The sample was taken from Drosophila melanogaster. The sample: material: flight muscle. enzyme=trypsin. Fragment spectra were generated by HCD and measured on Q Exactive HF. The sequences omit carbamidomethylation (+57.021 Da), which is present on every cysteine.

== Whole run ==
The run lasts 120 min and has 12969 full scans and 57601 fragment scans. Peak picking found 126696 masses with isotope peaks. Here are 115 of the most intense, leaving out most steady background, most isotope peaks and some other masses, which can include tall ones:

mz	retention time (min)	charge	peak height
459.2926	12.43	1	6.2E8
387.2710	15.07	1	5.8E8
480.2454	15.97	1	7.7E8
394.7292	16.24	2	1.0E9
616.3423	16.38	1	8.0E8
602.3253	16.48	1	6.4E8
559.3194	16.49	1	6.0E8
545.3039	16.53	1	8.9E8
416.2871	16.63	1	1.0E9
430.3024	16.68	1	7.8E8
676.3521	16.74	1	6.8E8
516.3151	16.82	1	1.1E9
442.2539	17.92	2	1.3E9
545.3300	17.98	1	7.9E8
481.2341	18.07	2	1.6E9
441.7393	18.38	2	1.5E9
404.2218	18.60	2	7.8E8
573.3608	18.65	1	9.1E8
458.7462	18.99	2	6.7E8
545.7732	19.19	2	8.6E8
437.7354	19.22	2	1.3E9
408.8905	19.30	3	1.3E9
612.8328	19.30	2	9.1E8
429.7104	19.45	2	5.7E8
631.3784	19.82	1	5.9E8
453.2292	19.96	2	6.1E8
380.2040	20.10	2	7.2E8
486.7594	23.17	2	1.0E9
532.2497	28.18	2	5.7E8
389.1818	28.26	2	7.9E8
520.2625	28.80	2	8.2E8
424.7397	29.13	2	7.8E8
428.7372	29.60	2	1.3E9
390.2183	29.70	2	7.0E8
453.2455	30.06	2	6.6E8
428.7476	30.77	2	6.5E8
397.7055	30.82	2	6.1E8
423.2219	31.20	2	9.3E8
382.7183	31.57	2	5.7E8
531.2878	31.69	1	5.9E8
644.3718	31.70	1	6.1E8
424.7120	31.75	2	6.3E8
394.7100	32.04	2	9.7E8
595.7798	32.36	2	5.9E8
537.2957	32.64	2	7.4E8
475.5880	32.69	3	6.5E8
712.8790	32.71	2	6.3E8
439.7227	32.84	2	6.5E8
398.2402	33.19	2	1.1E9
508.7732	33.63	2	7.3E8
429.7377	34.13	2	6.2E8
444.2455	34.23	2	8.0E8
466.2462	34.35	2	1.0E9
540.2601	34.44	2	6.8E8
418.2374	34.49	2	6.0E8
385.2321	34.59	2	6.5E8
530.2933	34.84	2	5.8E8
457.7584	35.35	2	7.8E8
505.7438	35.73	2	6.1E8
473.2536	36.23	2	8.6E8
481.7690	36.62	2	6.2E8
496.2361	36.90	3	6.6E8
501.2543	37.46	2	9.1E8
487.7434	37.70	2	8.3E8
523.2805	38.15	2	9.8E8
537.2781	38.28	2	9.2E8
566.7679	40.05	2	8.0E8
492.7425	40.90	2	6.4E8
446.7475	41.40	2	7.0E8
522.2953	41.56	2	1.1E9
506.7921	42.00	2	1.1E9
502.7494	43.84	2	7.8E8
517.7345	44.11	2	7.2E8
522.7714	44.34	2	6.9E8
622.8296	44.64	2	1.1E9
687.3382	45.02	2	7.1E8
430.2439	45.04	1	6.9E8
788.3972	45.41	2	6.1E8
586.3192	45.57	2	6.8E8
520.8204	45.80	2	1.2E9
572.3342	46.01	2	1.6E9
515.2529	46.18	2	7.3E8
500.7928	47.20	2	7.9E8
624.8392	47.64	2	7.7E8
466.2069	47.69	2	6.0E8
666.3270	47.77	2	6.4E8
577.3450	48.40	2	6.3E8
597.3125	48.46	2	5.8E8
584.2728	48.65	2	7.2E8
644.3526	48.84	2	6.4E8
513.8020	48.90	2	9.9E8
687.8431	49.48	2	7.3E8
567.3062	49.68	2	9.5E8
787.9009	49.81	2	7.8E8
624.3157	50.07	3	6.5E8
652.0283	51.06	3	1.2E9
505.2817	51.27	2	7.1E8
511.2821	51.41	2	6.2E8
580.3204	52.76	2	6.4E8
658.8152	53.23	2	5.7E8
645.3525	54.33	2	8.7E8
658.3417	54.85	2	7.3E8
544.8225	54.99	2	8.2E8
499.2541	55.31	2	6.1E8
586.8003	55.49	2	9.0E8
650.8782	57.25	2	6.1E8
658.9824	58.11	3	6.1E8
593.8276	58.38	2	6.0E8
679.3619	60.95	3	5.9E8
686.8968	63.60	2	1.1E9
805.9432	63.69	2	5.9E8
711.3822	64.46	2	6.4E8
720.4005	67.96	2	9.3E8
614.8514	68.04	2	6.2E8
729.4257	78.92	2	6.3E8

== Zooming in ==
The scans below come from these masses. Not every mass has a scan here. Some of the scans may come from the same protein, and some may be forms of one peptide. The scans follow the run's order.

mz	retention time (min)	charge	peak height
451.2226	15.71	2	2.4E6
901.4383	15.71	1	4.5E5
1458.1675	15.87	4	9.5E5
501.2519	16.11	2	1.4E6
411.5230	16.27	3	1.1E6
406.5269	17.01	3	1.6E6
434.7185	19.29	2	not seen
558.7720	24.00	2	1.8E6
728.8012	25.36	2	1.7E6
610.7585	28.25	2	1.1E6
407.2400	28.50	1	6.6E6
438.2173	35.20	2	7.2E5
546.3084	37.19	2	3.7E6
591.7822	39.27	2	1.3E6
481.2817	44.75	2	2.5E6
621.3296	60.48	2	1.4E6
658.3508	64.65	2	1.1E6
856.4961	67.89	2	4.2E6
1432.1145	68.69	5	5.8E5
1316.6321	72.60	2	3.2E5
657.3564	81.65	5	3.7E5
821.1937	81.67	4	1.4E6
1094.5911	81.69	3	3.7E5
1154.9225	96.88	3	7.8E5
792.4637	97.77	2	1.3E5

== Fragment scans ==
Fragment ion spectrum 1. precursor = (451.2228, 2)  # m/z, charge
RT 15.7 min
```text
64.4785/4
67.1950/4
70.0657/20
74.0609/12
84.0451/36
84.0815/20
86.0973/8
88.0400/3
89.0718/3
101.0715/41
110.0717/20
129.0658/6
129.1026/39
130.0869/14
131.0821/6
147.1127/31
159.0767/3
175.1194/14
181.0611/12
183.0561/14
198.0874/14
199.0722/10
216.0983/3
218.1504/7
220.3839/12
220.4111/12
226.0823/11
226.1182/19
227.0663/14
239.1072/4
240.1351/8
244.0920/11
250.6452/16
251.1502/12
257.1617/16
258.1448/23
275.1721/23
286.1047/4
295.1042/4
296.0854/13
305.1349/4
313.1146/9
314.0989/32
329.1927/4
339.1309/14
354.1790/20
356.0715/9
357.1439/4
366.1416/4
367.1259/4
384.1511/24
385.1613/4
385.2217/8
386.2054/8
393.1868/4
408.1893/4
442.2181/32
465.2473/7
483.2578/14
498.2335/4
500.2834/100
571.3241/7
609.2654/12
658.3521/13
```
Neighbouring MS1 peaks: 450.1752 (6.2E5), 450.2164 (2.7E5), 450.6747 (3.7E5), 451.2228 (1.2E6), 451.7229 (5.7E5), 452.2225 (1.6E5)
Rank 1: QDSAPQQK
Estimated probability: 0.99
Identified fragments: imm. P at 70.0657 | imm. Q-NH3 at 84.0451 | imm. K-NH3 at 84.0815 | imm. D at 88.0400 | a1 at 101.0715 | y1-H2O at 129.1026 | y1-NH3 at 130.0869 | int(SA-CO) at 131.0821 | y1 at 147.1127 | int(SA) at 159.0767 | a2 at 216.0983 | b2-H2O at 226.0823 | int(PQ) at 226.1182 | b2-NH3 at 227.0663 | b2 at 244.0920 | y4 2+ at 250.6452 | y2-H2O at 257.1617 | y2-NH3 at 258.1448 | y2 at 275.1721 | b3-H2O at 313.1146 | b3-NH3 at 314.0989 | int(PQQ) at 354.1790 | b4-H2O at 384.1511 | y3-H2O at 385.2217 | y3-NH3 at 386.2054 | precursor-H2O 2+ at 442.2181 | y4-NH3 at 483.2578 | y4 at 500.2834 | y5 at 571.3241 | b6-H2O at 609.2654 | y6 at 658.3521

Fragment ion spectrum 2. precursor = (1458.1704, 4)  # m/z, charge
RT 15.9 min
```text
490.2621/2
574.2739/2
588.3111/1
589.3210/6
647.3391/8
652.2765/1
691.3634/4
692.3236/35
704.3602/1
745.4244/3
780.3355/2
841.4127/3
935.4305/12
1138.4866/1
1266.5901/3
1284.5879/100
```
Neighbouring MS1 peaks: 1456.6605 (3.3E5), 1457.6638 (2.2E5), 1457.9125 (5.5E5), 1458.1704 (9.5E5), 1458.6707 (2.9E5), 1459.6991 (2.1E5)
Rank 1: no confident match

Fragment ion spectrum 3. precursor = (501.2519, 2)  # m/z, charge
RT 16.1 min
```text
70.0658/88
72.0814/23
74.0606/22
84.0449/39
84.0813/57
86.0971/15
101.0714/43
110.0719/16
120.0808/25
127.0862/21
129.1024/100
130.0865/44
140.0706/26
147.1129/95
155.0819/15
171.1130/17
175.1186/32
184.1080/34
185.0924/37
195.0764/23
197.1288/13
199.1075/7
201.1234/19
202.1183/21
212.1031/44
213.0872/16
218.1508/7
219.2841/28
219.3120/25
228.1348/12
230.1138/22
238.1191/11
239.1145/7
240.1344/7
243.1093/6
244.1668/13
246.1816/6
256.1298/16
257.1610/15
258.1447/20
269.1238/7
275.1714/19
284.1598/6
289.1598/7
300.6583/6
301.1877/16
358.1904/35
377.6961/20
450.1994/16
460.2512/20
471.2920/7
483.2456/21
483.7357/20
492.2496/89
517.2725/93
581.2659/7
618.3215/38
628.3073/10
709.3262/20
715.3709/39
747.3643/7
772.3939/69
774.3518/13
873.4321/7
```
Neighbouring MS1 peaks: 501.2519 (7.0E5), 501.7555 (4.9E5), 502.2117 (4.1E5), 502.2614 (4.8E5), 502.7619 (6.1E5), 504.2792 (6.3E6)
Rank 1: QTGPTGGQQK
Estimated probability: 0.90
Identified fragments: imm. P at 70.0658 | imm. T at 74.0606 | imm. Q-NH3 at 84.0449 | imm. K-NH3 at 84.0813 | a1 at 101.0714 | int(GP-CO) at 127.0862 | y1-H2O at 129.1024 | y1-NH3 at 130.0865 | y1 at 147.1129 | int(GP) at 155.0819 | int(PT-CO) at 171.1130 | int(PT) at 199.1075 | a2 at 202.1183 | b2-H2O at 212.1031 | b2-NH3 at 213.0872 | b2 at 230.1138 | int(TGP-H2O) at 238.1191 | int(GGQ) at 243.1093 | int(TGP) at 256.1298 | y2-H2O at 257.1610 | y2-NH3 at 258.1447 | b3-H2O at 269.1238 | y2 at 275.1714 | y6-H2O 2+ at 300.6583 | y7 2+ at 358.1904 | y8-H2O 2+ at 377.6961 | y4 at 460.2512 | precursor-H2O 2+ at 492.2496 | y5 at 517.2725 | b7-H2O at 581.2659 | y6 at 618.3215 | b8-H2O at 709.3262 | y7 at 715.3709 | y8 at 772.3939

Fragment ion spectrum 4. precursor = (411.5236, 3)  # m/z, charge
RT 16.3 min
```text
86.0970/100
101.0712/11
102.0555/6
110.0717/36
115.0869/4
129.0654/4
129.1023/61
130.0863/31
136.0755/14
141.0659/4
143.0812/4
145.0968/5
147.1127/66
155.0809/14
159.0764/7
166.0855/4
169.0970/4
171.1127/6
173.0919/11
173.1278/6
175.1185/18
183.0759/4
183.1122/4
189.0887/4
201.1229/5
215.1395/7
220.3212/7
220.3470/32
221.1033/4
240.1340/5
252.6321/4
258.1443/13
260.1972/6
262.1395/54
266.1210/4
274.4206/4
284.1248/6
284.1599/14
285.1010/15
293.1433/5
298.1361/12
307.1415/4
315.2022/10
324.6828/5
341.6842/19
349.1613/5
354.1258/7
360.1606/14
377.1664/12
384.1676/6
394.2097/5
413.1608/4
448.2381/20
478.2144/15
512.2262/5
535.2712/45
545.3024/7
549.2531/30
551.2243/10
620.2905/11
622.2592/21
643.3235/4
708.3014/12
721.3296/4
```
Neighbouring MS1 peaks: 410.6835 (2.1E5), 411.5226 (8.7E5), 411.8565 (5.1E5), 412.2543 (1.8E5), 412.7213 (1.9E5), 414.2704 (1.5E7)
Rank 1: VM[Oxidation]HQTAATDDK
Estimated probability: 0.99
Identified fragments: imm. Q at 101.0712 | imm. H at 110.0717 | y1-H2O at 129.1023 | y1-NH3 at 130.0863 | y1 at 147.1127 | b2-CH4SO at 183.1122 | y3 2+ at 189.0887 | y2 at 262.1395 | y5-H2O 2+ at 266.1210 | b5-H2O 2+ at 298.1361 | b5 2+ at 307.1415 | y3 at 377.1664 | b3 at 384.1676 | int(M[Oxidation]HQ) at 413.1608 | y4 at 478.2144 | b4 at 512.2262 | y5 at 549.2531 | y6 at 620.2905 | y7 at 721.3296

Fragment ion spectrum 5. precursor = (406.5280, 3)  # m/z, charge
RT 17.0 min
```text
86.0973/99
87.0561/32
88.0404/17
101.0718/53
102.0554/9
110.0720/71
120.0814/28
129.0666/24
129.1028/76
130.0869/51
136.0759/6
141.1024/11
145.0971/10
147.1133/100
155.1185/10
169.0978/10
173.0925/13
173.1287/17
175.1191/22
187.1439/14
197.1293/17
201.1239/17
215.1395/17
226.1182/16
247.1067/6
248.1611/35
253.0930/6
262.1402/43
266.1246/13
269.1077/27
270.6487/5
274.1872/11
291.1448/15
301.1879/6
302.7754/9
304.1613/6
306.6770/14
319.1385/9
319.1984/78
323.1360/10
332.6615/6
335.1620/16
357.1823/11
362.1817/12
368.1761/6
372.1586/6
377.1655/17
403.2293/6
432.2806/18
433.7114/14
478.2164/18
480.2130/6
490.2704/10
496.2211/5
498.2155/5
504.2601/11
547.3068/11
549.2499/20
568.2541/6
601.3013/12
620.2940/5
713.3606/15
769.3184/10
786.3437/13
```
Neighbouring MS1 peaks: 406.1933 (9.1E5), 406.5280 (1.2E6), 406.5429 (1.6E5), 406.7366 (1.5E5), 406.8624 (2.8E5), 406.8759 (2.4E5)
Rank 1: VMHQTAATDDK at M+1
Estimated probability: 0.99
Identified fragments: imm. D at 88.0404 | imm. Q at 101.0718 | imm. H at 110.0720 | y1-H2O at 129.1028 | y1-NH3 at 130.0869 | y1 at 147.1133 | y2 at 262.1402 | y5-H2O 2+ at 266.1246 | b3 at 368.1761 | y3 at 377.1655 | y4 at 478.2164 | int(MHQT) at 498.2155 | y5 at 549.2499 | y6 at 620.2940

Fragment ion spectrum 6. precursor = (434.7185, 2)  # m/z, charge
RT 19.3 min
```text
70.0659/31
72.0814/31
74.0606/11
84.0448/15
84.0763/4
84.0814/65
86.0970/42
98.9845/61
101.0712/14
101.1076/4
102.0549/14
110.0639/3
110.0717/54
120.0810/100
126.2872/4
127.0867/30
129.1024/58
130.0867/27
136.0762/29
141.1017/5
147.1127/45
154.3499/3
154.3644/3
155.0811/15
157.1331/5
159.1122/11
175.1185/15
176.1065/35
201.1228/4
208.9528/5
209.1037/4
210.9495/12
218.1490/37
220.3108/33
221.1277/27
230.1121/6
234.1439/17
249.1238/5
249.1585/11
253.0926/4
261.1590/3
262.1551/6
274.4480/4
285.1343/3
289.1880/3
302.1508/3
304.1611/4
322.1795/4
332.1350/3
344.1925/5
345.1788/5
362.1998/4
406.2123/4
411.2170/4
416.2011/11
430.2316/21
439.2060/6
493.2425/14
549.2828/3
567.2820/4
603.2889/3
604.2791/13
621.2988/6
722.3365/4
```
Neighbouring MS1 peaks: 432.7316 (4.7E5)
Rank 1: GPFHPDAK
Estimated probability: 0.99
Identified fragments: imm. P at 70.0659 | imm. K-NH3 at 84.0814 | imm. K at 101.1076 | imm. H at 110.0717 | imm. F at 120.0810 | a2 at 127.0867 | y1-H2O at 129.1024 | y1-NH3 at 130.0867 | y1 at 147.1127 | b2 at 155.0811 | y2-NH3 at 201.1228 | y2 at 218.1490 | b3 at 302.1508 | y7 2+ at 406.2123 | y4 at 430.2316 | b4 at 439.2060 | y5-H2O at 549.2828 | y5 at 567.2820 | b7 at 722.3365

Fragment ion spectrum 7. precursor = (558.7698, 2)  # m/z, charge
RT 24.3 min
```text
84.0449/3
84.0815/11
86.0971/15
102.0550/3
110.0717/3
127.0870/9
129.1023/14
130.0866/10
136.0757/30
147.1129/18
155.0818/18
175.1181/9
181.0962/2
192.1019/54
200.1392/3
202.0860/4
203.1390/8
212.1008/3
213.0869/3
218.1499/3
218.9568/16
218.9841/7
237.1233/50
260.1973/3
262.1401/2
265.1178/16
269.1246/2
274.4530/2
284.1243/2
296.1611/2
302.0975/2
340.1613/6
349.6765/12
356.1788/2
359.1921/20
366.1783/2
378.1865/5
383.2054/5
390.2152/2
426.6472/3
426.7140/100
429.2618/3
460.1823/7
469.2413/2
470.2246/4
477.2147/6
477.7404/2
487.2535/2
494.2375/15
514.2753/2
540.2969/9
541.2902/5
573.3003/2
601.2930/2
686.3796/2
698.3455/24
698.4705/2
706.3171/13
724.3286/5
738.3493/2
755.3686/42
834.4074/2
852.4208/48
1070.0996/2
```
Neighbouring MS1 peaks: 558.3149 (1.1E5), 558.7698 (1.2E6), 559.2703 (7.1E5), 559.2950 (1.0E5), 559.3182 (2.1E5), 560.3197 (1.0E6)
Rank 1: YTPGPNQPDK
Estimated probability: 0.99
Identified fragments: imm. Q-NH3 at 84.0449 | imm. K-NH3 at 84.0815 | int(PG-CO) at 127.0870 | y1-H2O at 129.1023 | y1-NH3 at 130.0866 | imm. Y at 136.0757 | y1 at 147.1129 | int(PG) at 155.0818 | int(PN) at 212.1008 | int(PD) at 213.0869 | a2 at 237.1233 | y2 at 262.1401 | b2 at 265.1178 | int(GPN) at 269.1246 | int(PNQ) at 340.1613 | y6 2+ at 349.6765 | y3 at 359.1921 | int(PGPN) at 366.1783 | y7 2+ at 378.1865 | y8 2+ at 426.7140 | y4-H2O at 469.2413 | y4-NH3 at 470.2246 | y4 at 487.2535 | int(PGPNQ) at 494.2375 | y5 at 601.2930 | y6 at 698.3455 | y7 at 755.3686 | y8-H2O at 834.4074 | y8 at 852.4208

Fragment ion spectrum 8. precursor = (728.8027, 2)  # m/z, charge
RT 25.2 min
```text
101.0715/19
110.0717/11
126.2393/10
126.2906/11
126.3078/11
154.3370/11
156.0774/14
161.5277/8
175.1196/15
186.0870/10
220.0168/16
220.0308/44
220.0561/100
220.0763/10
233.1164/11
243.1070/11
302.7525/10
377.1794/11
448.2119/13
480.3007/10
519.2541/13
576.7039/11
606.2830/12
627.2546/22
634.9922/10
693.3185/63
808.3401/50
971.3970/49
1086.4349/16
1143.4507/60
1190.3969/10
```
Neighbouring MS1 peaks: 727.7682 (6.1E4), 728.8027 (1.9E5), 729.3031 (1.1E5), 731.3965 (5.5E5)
Rank 1: ANQGDYDSSAASDR
Estimated probability: 0.99
Identified fragments: imm. Q at 101.0715 | y1 at 175.1196 | b2 at 186.0870 | int(NQ) at 243.1070 | y3 at 377.1794 | y4 at 448.2119 | y5 at 519.2541 | y6 at 606.2830 | y12-H2O 2+ at 627.2546 | y7 at 693.3185 | y8 at 808.3401 | y9 at 971.3970 | y10 at 1086.4349 | y11 at 1143.4507

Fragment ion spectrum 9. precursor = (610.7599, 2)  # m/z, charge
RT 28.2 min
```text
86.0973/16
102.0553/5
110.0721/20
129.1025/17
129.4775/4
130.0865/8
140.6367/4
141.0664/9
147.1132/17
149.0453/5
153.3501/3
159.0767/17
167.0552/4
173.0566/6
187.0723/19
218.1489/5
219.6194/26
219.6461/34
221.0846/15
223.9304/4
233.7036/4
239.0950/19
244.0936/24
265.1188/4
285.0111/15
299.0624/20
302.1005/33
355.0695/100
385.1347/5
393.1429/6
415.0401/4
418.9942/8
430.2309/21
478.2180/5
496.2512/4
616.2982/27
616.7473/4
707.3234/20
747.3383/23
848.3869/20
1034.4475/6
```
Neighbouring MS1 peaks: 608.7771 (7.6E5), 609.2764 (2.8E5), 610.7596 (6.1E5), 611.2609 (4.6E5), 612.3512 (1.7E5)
Rank 1: ADDATMGEGPEK
Estimated probability: 0.99
Identified fragments: imm. E at 102.0553 | y1-H2O at 129.1025 | y1-NH3 at 130.0865 | y1 at 147.1132 | a2 at 159.0767 | b2 at 187.0723 | int(GEG) at 244.0936 | b3 at 302.1005 | y4 at 430.2309 | y6 at 616.2982 | y7 at 747.3383 | y8 at 848.3869 | y10 at 1034.4475

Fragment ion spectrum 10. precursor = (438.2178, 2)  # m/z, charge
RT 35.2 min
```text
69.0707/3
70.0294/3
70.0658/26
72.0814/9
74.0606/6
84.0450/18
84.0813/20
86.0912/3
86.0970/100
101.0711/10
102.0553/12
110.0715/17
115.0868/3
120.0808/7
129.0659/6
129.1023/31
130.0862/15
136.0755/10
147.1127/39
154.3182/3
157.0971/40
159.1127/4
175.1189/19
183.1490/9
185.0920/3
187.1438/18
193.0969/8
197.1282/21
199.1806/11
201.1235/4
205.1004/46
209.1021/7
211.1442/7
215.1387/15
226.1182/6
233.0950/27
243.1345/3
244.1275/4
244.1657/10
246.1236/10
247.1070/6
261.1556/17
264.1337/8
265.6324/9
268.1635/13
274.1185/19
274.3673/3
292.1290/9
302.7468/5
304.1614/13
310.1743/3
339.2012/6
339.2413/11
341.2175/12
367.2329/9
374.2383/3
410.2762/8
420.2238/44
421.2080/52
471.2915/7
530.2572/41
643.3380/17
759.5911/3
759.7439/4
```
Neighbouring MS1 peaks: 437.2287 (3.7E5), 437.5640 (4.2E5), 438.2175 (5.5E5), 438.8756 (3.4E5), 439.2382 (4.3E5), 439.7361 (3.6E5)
Rank 1: TMLPEER
Estimated probability: 0.85
Not ruled out: other 0.15
Identified fragments: imm. P at 70.0658 | a1 at 74.0606 | imm. E-H2O at 84.0450 | imm. L/I at 86.0970 | imm. E at 102.0553 | y1 at 175.1189 | a2 at 205.1004 | b2 at 233.0950 | y4 2+ at 265.6324 | y2 at 304.1614 | y4 at 530.2572 | y5 at 643.3380

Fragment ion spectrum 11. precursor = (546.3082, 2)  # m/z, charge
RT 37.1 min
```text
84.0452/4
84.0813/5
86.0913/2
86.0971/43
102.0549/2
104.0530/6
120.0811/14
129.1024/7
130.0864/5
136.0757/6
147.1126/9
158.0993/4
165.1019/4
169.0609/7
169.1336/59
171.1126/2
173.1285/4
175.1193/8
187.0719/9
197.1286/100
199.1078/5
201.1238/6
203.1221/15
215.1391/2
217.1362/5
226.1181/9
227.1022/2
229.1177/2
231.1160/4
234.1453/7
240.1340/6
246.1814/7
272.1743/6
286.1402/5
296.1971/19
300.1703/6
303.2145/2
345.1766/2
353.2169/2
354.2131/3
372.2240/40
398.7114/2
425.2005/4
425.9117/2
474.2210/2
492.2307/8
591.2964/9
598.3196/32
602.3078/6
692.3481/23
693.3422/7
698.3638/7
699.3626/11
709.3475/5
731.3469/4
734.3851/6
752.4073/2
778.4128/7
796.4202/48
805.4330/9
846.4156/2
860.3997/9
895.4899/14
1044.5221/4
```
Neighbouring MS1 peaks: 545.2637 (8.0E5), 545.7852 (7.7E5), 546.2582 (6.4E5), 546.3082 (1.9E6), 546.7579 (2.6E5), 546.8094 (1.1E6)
Rank 1: PVVPTPEPQK
Estimated probability: 0.99
Identified fragments: imm. E-H2O at 84.0452 | imm. K-NH3 at 84.0813 | imm. E at 102.0549 | y1-H2O at 129.1024 | y1-NH3 at 130.0864 | y1 at 147.1126 | a2 at 169.1336 | int(PT-CO) at 171.1126 | b2 at 197.1286 | int(PT) at 199.1078 | int(PQ) at 226.1181 | int(PE) at 227.1022 | b3 at 296.1971 | y3-H2O at 354.2131 | y3 at 372.2240 | y7 2+ at 398.7114 | int(PTPE) at 425.2005 | y5 at 598.3196 | y6 at 699.3626 | y7-H2O at 778.4128 | y7 at 796.4202 | y8 at 895.4899

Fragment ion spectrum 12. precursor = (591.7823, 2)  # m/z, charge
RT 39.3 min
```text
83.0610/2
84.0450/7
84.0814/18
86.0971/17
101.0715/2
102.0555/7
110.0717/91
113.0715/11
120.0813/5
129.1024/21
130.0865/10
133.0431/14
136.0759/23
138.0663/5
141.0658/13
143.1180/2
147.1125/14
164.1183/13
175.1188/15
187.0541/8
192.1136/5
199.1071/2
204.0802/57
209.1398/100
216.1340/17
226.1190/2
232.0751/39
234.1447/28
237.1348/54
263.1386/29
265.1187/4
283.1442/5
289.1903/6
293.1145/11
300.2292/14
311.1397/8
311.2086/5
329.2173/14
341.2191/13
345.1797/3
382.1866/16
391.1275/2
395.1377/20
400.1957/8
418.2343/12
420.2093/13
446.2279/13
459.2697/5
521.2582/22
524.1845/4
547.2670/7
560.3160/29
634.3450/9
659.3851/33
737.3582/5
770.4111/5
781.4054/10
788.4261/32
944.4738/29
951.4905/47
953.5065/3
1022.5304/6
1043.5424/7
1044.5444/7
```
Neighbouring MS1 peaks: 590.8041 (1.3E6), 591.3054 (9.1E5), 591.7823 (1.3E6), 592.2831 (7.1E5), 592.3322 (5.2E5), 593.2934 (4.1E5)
Rank 1: CAYEVTNAVR
Estimated probability: 0.99
Identified fragments: imm. E-H2O at 84.0450 | imm. E at 102.0555 | a1 at 133.0431 | imm. Y at 136.0759 | y1 at 175.1188 | a2 at 204.0802 | b2 at 232.0751 | b3 at 395.1377 | y4 at 459.2697 | b4 at 524.1845 | y5 at 560.3160 | y6 at 659.3851 | y7-H2O at 770.4111 | y7 at 788.4261 | y8 at 951.4905 | y9 at 1022.5304
Probable second peptide in the scan: HVYFITGESK, charge 2, m/z 590.80; its peaks: y1 at 147.1125 | y2 at 234.1447 | b2 at 237.1348 | b3 at 400.1957 | y4 at 420.2093 | y5 at 521.2582 | b4 at 547.2670 | y6 at 634.3450 | y7 at 781.4054 | y8 at 944.4738 | y9 at 1043.5424

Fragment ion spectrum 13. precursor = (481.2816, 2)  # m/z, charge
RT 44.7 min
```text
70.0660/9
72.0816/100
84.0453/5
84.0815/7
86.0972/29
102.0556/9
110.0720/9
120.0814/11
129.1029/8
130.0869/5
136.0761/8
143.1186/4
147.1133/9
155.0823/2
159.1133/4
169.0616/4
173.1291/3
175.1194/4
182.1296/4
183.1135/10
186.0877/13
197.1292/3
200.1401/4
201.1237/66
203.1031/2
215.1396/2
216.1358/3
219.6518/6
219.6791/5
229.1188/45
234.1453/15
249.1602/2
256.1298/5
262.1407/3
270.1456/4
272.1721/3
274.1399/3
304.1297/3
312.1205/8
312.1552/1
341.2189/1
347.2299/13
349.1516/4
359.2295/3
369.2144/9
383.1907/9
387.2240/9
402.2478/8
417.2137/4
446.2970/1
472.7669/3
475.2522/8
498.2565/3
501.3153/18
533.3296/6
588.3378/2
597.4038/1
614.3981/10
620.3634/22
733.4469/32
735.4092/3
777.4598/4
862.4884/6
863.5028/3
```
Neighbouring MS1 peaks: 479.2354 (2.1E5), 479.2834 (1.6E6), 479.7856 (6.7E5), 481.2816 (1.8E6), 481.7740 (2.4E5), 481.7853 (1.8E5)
Rank 1: VELSSVISK
Estimated probability: 0.99
Identified fragments: imm. V at 72.0816 | imm. E-H2O at 84.0453 | imm. K-NH3 at 84.0815 | imm. L/I at 86.0972 | imm. E at 102.0556 | y1-H2O at 129.1029 | y1-NH3 at 130.0869 | y1 at 147.1133 | a2 at 201.1237 | y4-NH3 2+ at 215.1396 | y2-H2O at 216.1358 | b2 at 229.1188 | y2 at 234.1453 | int(SSV-H2O) at 256.1298 | int(SSV) at 274.1399 | y3 at 347.2299 | int(LSSV) at 387.2240 | y4 at 446.2970 | precursor-NH3 2+ at 472.7669 | b5-H2O at 498.2565 | y5 at 533.3296 | y6 at 620.3634 | y7 at 733.4469 | y8 at 862.4884
Probable second peptide in the scan: ANYIVGGLR, charge 2, m/z 481.78; its peaks: y1 at 175.1194 | b2 at 186.0877 | b3 at 349.1516 | y4 at 402.2478 | y5 at 501.3153 | y6 at 614.3981 | y7 at 777.4598

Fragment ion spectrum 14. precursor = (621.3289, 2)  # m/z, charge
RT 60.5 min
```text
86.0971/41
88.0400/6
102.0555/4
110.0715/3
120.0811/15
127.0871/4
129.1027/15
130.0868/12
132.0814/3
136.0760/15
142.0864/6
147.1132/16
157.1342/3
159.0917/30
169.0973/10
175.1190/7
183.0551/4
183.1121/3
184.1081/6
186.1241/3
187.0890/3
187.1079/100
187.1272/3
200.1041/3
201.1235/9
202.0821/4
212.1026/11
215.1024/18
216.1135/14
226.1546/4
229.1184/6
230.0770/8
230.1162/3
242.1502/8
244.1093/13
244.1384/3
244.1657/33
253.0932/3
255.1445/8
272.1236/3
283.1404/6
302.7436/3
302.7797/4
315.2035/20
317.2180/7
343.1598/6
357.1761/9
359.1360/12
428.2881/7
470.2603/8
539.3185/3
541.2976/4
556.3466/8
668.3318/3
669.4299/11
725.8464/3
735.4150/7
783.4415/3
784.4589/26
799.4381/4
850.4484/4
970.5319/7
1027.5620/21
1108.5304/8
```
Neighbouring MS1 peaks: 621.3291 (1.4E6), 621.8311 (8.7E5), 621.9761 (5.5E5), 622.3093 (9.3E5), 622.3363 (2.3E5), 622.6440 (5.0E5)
Rank 1: DVGWDIQLAPK
Estimated probability: 0.99
Identified fragments: imm. L/I at 86.0971 | a1 at 88.0400 | y1-H2O at 129.1027 | y1-NH3 at 130.0868 | y1 at 147.1132 | imm. W at 159.0917 | int(AP) at 169.0973 | a2 at 187.1079 | int(DI-CO) at 201.1235 | b2 at 215.1024 | int(GW-CO) at 216.1135 | y2-H2O at 226.1546 | int(DI) at 229.1184 | int(IQ) at 242.1502 | int(GW) at 244.1093 | y2 at 244.1657 | b3 at 272.1236 | y3 at 315.2035 | int(DIQ) at 357.1761 | int(GWD) at 359.1360 | y4 at 428.2881 | int(DIQL) at 470.2603 | y5-NH3 at 539.3185 | y5 at 556.3466 | y6 at 669.4299 | y7 at 784.4589 | y8 at 970.5319 | y9 at 1027.5620

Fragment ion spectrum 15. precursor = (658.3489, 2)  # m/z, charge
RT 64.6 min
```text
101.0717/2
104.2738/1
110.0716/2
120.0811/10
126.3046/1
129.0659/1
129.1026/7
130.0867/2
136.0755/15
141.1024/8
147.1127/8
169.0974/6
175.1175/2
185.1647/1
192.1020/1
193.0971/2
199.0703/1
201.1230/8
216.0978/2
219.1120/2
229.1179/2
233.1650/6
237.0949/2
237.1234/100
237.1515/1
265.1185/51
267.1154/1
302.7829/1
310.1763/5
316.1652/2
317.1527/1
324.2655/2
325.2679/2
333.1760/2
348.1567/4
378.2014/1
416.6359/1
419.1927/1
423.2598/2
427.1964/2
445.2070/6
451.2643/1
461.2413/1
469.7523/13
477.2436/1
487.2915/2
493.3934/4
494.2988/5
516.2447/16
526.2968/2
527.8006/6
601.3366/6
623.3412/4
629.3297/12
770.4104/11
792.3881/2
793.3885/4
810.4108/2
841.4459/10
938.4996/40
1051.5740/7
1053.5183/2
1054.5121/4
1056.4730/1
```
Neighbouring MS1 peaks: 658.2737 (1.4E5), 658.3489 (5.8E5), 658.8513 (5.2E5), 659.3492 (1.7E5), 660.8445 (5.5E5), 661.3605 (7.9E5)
Rank 1: TYLPAFEALYK
Estimated probability: 0.99
Identified fragments: imm. F at 120.0811 | y1-H2O at 129.1026 | y1-NH3 at 130.0867 | imm. Y at 136.0755 | int(PA-CO) at 141.1024 | y1 at 147.1127 | int(PA) at 169.0974 | int(AF) at 219.1120 | a2 at 237.1234 | b2 at 265.1185 | y2 at 310.1763 | int(PAF) at 316.1652 | int(AFE) at 348.1567 | b3 at 378.2014 | int(AFEA) at 419.1927 | y3 at 423.2598 | int(PAFE) at 445.2070 | y8-NH3 2+ at 461.2413 | y8 2+ at 469.7523 | y4 at 494.2988 | int(PAFEA) at 516.2447 | y9 2+ at 526.2968 | y5 at 623.3412 | int(PAFEAL) at 629.3297 | y6 at 770.4104 | y7 at 841.4459 | y8 at 938.4996 | y9 at 1051.5740

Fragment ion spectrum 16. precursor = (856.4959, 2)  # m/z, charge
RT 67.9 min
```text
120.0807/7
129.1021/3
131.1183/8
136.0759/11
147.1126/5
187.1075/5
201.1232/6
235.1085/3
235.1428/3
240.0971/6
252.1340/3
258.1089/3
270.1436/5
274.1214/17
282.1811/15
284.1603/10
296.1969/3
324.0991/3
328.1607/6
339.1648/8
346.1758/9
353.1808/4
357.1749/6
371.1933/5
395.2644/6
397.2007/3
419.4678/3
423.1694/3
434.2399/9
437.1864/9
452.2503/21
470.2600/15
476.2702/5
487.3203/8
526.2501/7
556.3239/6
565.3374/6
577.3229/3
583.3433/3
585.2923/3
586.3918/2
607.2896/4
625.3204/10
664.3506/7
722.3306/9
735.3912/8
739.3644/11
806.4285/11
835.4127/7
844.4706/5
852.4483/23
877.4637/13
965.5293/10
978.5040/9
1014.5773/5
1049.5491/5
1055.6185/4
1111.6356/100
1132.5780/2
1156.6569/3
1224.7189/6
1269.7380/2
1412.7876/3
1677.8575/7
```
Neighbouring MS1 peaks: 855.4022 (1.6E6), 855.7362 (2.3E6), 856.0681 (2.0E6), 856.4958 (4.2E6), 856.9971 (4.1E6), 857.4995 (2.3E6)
Rank 1: LSVSTIPGIEEVNIIK
Estimated probability: 0.99
Identified fragments: y1-H2O at 129.1021 | y1 at 147.1126 | b2 at 201.1232 | b3-H2O at 282.1811 | b5-H2O at 470.2600 | y4 at 487.3203 | int(PGIEE) at 526.2501 | y10 2+ at 556.3239 | b6-H2O at 583.3433 | y5 at 586.3918 | int(PGIEEV) at 625.3204 | y7 at 844.4706 | y9 at 1014.5773 | y10 at 1111.6356 | y11 at 1224.7189 | y13 at 1412.7876
Probable second peptide in the scan: LCYVALDFEQEM[Oxidation]ATAAASTSLEK, charge 3, m/z 855.40; its peaks: b2 at 274.1214 | b3 at 437.1864 | y4 at 476.2702 | b5 at 607.2896 | y6 at 664.3506 | y7 at 735.3912 | y8 at 806.4285 | y9 at 877.4637 | y10 at 978.5040 | y11 at 1049.5491

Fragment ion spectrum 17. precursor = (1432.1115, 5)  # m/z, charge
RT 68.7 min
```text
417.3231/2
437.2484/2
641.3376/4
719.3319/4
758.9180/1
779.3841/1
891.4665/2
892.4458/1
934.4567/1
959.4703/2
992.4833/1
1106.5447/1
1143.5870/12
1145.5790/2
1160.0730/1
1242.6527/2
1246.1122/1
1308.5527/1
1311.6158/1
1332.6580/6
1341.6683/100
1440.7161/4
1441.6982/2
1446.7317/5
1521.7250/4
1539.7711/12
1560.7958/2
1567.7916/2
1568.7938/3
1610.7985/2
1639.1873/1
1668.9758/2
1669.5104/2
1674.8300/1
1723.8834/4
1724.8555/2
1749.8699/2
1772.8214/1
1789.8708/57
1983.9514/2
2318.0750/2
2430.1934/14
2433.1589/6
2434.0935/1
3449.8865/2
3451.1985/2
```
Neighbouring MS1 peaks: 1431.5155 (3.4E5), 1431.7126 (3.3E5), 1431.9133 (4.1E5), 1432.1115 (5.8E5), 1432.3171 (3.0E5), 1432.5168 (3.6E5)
Rank 1: no peptide assigned

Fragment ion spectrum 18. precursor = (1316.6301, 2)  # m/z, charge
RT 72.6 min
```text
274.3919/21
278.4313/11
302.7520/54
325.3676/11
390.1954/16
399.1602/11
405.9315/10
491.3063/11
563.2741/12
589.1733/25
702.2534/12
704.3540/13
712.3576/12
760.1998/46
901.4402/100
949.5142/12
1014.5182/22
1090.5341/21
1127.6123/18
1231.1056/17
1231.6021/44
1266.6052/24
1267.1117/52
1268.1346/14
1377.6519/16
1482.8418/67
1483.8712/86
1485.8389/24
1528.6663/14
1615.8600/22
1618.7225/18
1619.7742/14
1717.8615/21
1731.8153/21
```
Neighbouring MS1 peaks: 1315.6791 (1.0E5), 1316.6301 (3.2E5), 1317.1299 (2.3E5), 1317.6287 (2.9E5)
Rank 1: [Acetyl]-SDNDDIVNPNEHLIIPDWINEK
Estimated probability: 0.90
Identified fragments: y3 at 390.1954 | b5 at 589.1733 | b6 at 702.2534 | y7 at 901.4402 | y8 at 1014.5182 | y9 at 1127.6123 | b14 at 1618.7225 | y14 at 1717.8615 | b15 at 1731.8153

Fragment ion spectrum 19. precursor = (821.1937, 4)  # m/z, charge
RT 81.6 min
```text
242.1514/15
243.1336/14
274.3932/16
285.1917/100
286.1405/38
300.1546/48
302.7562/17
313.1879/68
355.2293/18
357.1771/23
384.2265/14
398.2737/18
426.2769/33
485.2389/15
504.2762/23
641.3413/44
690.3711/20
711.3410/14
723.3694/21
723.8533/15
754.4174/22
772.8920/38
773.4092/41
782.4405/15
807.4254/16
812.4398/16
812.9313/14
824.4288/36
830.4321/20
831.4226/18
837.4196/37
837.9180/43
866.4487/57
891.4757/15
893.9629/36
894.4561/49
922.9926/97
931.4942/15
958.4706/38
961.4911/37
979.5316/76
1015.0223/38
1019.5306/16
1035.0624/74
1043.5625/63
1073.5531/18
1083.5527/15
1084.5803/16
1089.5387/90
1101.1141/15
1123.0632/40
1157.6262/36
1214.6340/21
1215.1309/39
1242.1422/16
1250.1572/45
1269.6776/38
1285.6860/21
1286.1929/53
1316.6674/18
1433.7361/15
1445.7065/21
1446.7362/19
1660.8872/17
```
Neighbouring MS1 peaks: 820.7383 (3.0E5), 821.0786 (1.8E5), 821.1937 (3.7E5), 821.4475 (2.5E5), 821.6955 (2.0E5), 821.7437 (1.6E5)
Rank 1: AAGILADVAADNIQLLADLYHLQHLHGNVSK at M+1
Estimated probability: 0.98
Identified fragments: int(AGI) at 242.1514 | a4 at 285.1917 | int(ADV) at 286.1405 | int(LAD) at 300.1546 | b4 at 313.1879 | int(ADVA) at 357.1771 | a5 at 398.2737 | b5 at 426.2769 | y5 at 504.2762 | y6 at 641.3413 | y7 at 754.4174 | y13 2+ at 773.4092 | b9 at 782.4405 | y15 2+ at 866.4487 | y8 at 891.4757 | y16 2+ at 922.9926 | y17 2+ at 979.5316 | y9 at 1019.5306 | y18-NH3 2+ at 1035.0624 | y18 2+ at 1043.5625 | y21 2+ at 1214.6340 | y21 2+ M+1 at 1215.1309 | y22 2+ at 1250.1572 | y11 at 1269.6776 | y23 2+ at 1285.6860 | y23 2+ M+1 at 1286.1929

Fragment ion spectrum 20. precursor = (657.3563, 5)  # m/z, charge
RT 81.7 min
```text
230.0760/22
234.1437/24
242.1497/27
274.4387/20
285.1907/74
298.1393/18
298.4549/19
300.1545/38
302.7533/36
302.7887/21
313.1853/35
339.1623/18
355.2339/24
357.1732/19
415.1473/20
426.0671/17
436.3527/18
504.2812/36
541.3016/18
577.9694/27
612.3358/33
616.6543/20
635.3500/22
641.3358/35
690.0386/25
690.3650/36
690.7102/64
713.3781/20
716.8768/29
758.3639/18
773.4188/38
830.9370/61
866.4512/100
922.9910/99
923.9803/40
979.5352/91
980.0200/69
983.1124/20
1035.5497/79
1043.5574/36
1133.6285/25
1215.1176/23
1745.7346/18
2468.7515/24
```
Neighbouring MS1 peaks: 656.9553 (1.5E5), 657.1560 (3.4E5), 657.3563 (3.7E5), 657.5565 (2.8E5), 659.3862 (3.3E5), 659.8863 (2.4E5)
Rank 1: AAGILADVAADNIQLLADLYHLQHLHGNVSK at M+2
Estimated probability: 0.80
Not ruled out: AAGILADVAADN[Deamidated]IQLLADLYHLQHLHGNVSK at M+1 0.05
The extra dalton could be deamidation or an isotope peak.
Identified fragments (first sequence): int(DN) at 230.0760 | y2 at 234.1437 | int(IQ) at 242.1497 | a4 at 285.1907 | int(LAD) at 300.1545 | b4 at 313.1853 | int(IQL) at 355.2339 | y5 at 504.2812 | y15 3+ at 577.9694 | b7 at 612.3358 | y11 2+ at 635.3500 | y6 at 641.3358 | y12 2+ at 716.8768 | y13 2+ at 773.4188 | y14 2+ at 830.9370 | y15 2+ at 866.4512 | y16 2+ at 922.9910 | y17 2+ at 979.5352 | y18 2+ at 1043.5574

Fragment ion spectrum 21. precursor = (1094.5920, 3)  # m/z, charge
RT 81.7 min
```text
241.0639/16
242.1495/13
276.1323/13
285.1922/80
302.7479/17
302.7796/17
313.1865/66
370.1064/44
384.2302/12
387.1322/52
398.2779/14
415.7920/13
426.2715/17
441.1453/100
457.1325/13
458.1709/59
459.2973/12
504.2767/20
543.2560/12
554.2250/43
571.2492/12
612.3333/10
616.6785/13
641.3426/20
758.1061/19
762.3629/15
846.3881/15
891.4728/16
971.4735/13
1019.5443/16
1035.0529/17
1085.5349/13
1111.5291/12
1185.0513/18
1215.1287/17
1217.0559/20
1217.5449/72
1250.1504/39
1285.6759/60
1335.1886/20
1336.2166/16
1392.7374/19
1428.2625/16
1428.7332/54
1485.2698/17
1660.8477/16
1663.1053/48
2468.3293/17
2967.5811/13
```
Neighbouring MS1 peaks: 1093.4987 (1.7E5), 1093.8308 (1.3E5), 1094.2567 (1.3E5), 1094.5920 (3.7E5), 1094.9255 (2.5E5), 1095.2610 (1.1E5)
Rank 1: AAGILADVAADNIQLLADLYHLQHLHGNVSK at M+1
Estimated probability: 0.90
Identified fragments: int(AGI) at 242.1495 | a4 at 285.1922 | b4 at 313.1865 | a5 at 398.2779 | b5 at 426.2715 | y5 at 504.2767 | b7 at 612.3333 | y6 at 641.3426 | y8 at 891.4728 | y9 at 1019.5443 | y18-NH3 2+ at 1035.0529 | y22 2+ at 1250.1504 | y23 2+ at 1285.6759 | y24 2+ at 1335.1886 | y25 2+ at 1392.7374 | y26 2+ at 1428.2625 | y14 at 1660.8477

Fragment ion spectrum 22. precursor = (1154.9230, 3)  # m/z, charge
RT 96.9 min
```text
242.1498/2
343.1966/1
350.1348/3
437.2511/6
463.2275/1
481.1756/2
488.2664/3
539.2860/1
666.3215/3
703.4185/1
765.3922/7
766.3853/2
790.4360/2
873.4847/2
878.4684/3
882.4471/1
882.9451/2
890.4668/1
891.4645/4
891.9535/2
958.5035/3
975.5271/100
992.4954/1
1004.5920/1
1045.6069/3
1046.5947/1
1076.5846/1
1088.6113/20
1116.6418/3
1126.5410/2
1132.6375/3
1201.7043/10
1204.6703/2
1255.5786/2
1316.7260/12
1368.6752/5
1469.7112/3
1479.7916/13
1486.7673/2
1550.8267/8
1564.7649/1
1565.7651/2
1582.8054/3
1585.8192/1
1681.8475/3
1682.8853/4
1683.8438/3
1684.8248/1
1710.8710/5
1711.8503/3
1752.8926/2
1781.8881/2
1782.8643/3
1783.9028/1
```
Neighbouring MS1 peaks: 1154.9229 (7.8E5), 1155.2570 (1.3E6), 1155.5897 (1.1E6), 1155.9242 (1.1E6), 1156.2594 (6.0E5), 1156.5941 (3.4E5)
Rank 1: GFDCVSPLLHELTLQAMAYDLLPIVNDVYR
Estimated probability: 0.99
Identified fragments: int(LQ) at 242.1498 | int(TLQ) at 343.1966 | int(AYD) at 350.1348 | y3 at 437.2511 | int(MAYD) at 481.1756 | y8 2+ at 488.2664 | int(PIVND) at 539.2860 | y5 at 666.3215 | int(PLLHEL) at 703.4185 | y6 at 765.3922 | y7 at 878.4684 | b16-H2O 2+ at 882.4471 | b16-NH3 2+ at 882.9451 | b16 2+ at 891.4645 | y8-NH3 at 958.5035 | y8 at 975.5271 | b18 2+ at 992.4954 | y9 at 1088.6113 | b10 at 1126.5410 | y10 at 1201.7043 | b11 at 1255.5786 | y11 at 1316.7260 | b12 at 1368.6752 | b13 at 1469.7112 | y12 at 1479.7916 | y13 at 1550.8267 | b14-H2O at 1564.7649 | b14-H2O M+1 at 1565.7651 | b14 at 1582.8054 | y14 at 1681.8475 | b15 at 1710.8710 | y15 at 1752.8926 | b16 at 1781.8881

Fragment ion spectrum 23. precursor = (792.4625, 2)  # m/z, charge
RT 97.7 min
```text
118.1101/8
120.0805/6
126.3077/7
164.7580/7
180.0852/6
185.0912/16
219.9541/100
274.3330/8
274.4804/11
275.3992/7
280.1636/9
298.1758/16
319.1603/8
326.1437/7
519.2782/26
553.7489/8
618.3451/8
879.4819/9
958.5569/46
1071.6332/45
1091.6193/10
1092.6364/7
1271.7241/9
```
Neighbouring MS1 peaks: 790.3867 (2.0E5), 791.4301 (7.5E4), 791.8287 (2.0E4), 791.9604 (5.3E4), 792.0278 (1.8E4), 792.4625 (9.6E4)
Rank 1: unidentified

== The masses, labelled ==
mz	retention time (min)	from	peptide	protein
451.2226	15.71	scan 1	QDSAPQQK	uncNacbeta
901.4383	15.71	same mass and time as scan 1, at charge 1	QDSAPQQK	uncNacbeta
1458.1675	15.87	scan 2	unknown	-
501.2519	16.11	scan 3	QTGPTGGQQK	uncNacbeta
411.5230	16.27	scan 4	VM[Oxidation]HQTAATDDK	uncNacbeta
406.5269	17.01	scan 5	VMHQTAATDDK at M+1	uncNacbeta
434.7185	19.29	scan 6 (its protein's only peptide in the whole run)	GPFHPDAK	Ppdh (rests on one peptide)
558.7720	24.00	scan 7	YTPGPNQPDK	Rop
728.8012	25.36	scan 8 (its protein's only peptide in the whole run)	ANQGDYDSSAASDR	GEO02620p1 (E1JGR3) (rests on one peptide)
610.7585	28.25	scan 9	ADDATMGEGPEK	Rop
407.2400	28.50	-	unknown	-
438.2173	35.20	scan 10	TMLPEER	IP12389p (Q29QU0)
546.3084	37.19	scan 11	PVVPTPEPQK	uncNacbeta
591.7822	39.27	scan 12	CAYEVTNAVR	Rop
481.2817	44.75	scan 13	VELSSVISK	Dad1
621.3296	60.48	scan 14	DVGWDIQLAPK	IP12389p (Q29QU0)
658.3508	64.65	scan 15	TYLPAFEALYK	IP12389p (Q29QU0)
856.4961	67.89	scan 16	LSVSTIPGIEEVNIIK	uncNacbeta
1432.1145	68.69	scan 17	unknown	-
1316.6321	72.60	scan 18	[Acetyl]-SDNDDIVNPNEHLIIPDWINEK	IP12389p (Q29QU0)
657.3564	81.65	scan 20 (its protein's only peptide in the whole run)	AAGILADVAADNIQLLADLYHLQHLHGNVSK at M+2 (uncertain)	Gip (rests on one peptide)
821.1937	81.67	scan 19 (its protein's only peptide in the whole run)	AAGILADVAADNIQLLADLYHLQHLHGNVSK at M+1	Gip (rests on one peptide)
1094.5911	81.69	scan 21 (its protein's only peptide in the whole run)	AAGILADVAADNIQLLADLYHLQHLHGNVSK at M+1	Gip (rests on one peptide)
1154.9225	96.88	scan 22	GFDCVSPLLHELTLQAMAYDLLPIVNDVYR	Rop
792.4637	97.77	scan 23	unknown	-

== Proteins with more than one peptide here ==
- Scans 1, 3, 4, 5, 11 and 16: 5 peptides of Transcription factor BTF3 (uncNacbeta, Q9VPR2). These scans cover residues 27-37, 46-61, 352-361, 488-495 and 747-756 of its 795 residues.
- Scans 7, 9, 12 and 22: 4 peptides of Protein ROP (Rop, Q07327). These scans cover residues 225-236, 247-286 and 560-569 of its 597 residues.
- Scans 10, 14, 15 and 18: 4 peptides of IP12389p (Q29QU0). These scans cover residues 17-38, 96-102 and 122-143 of its 443 residues.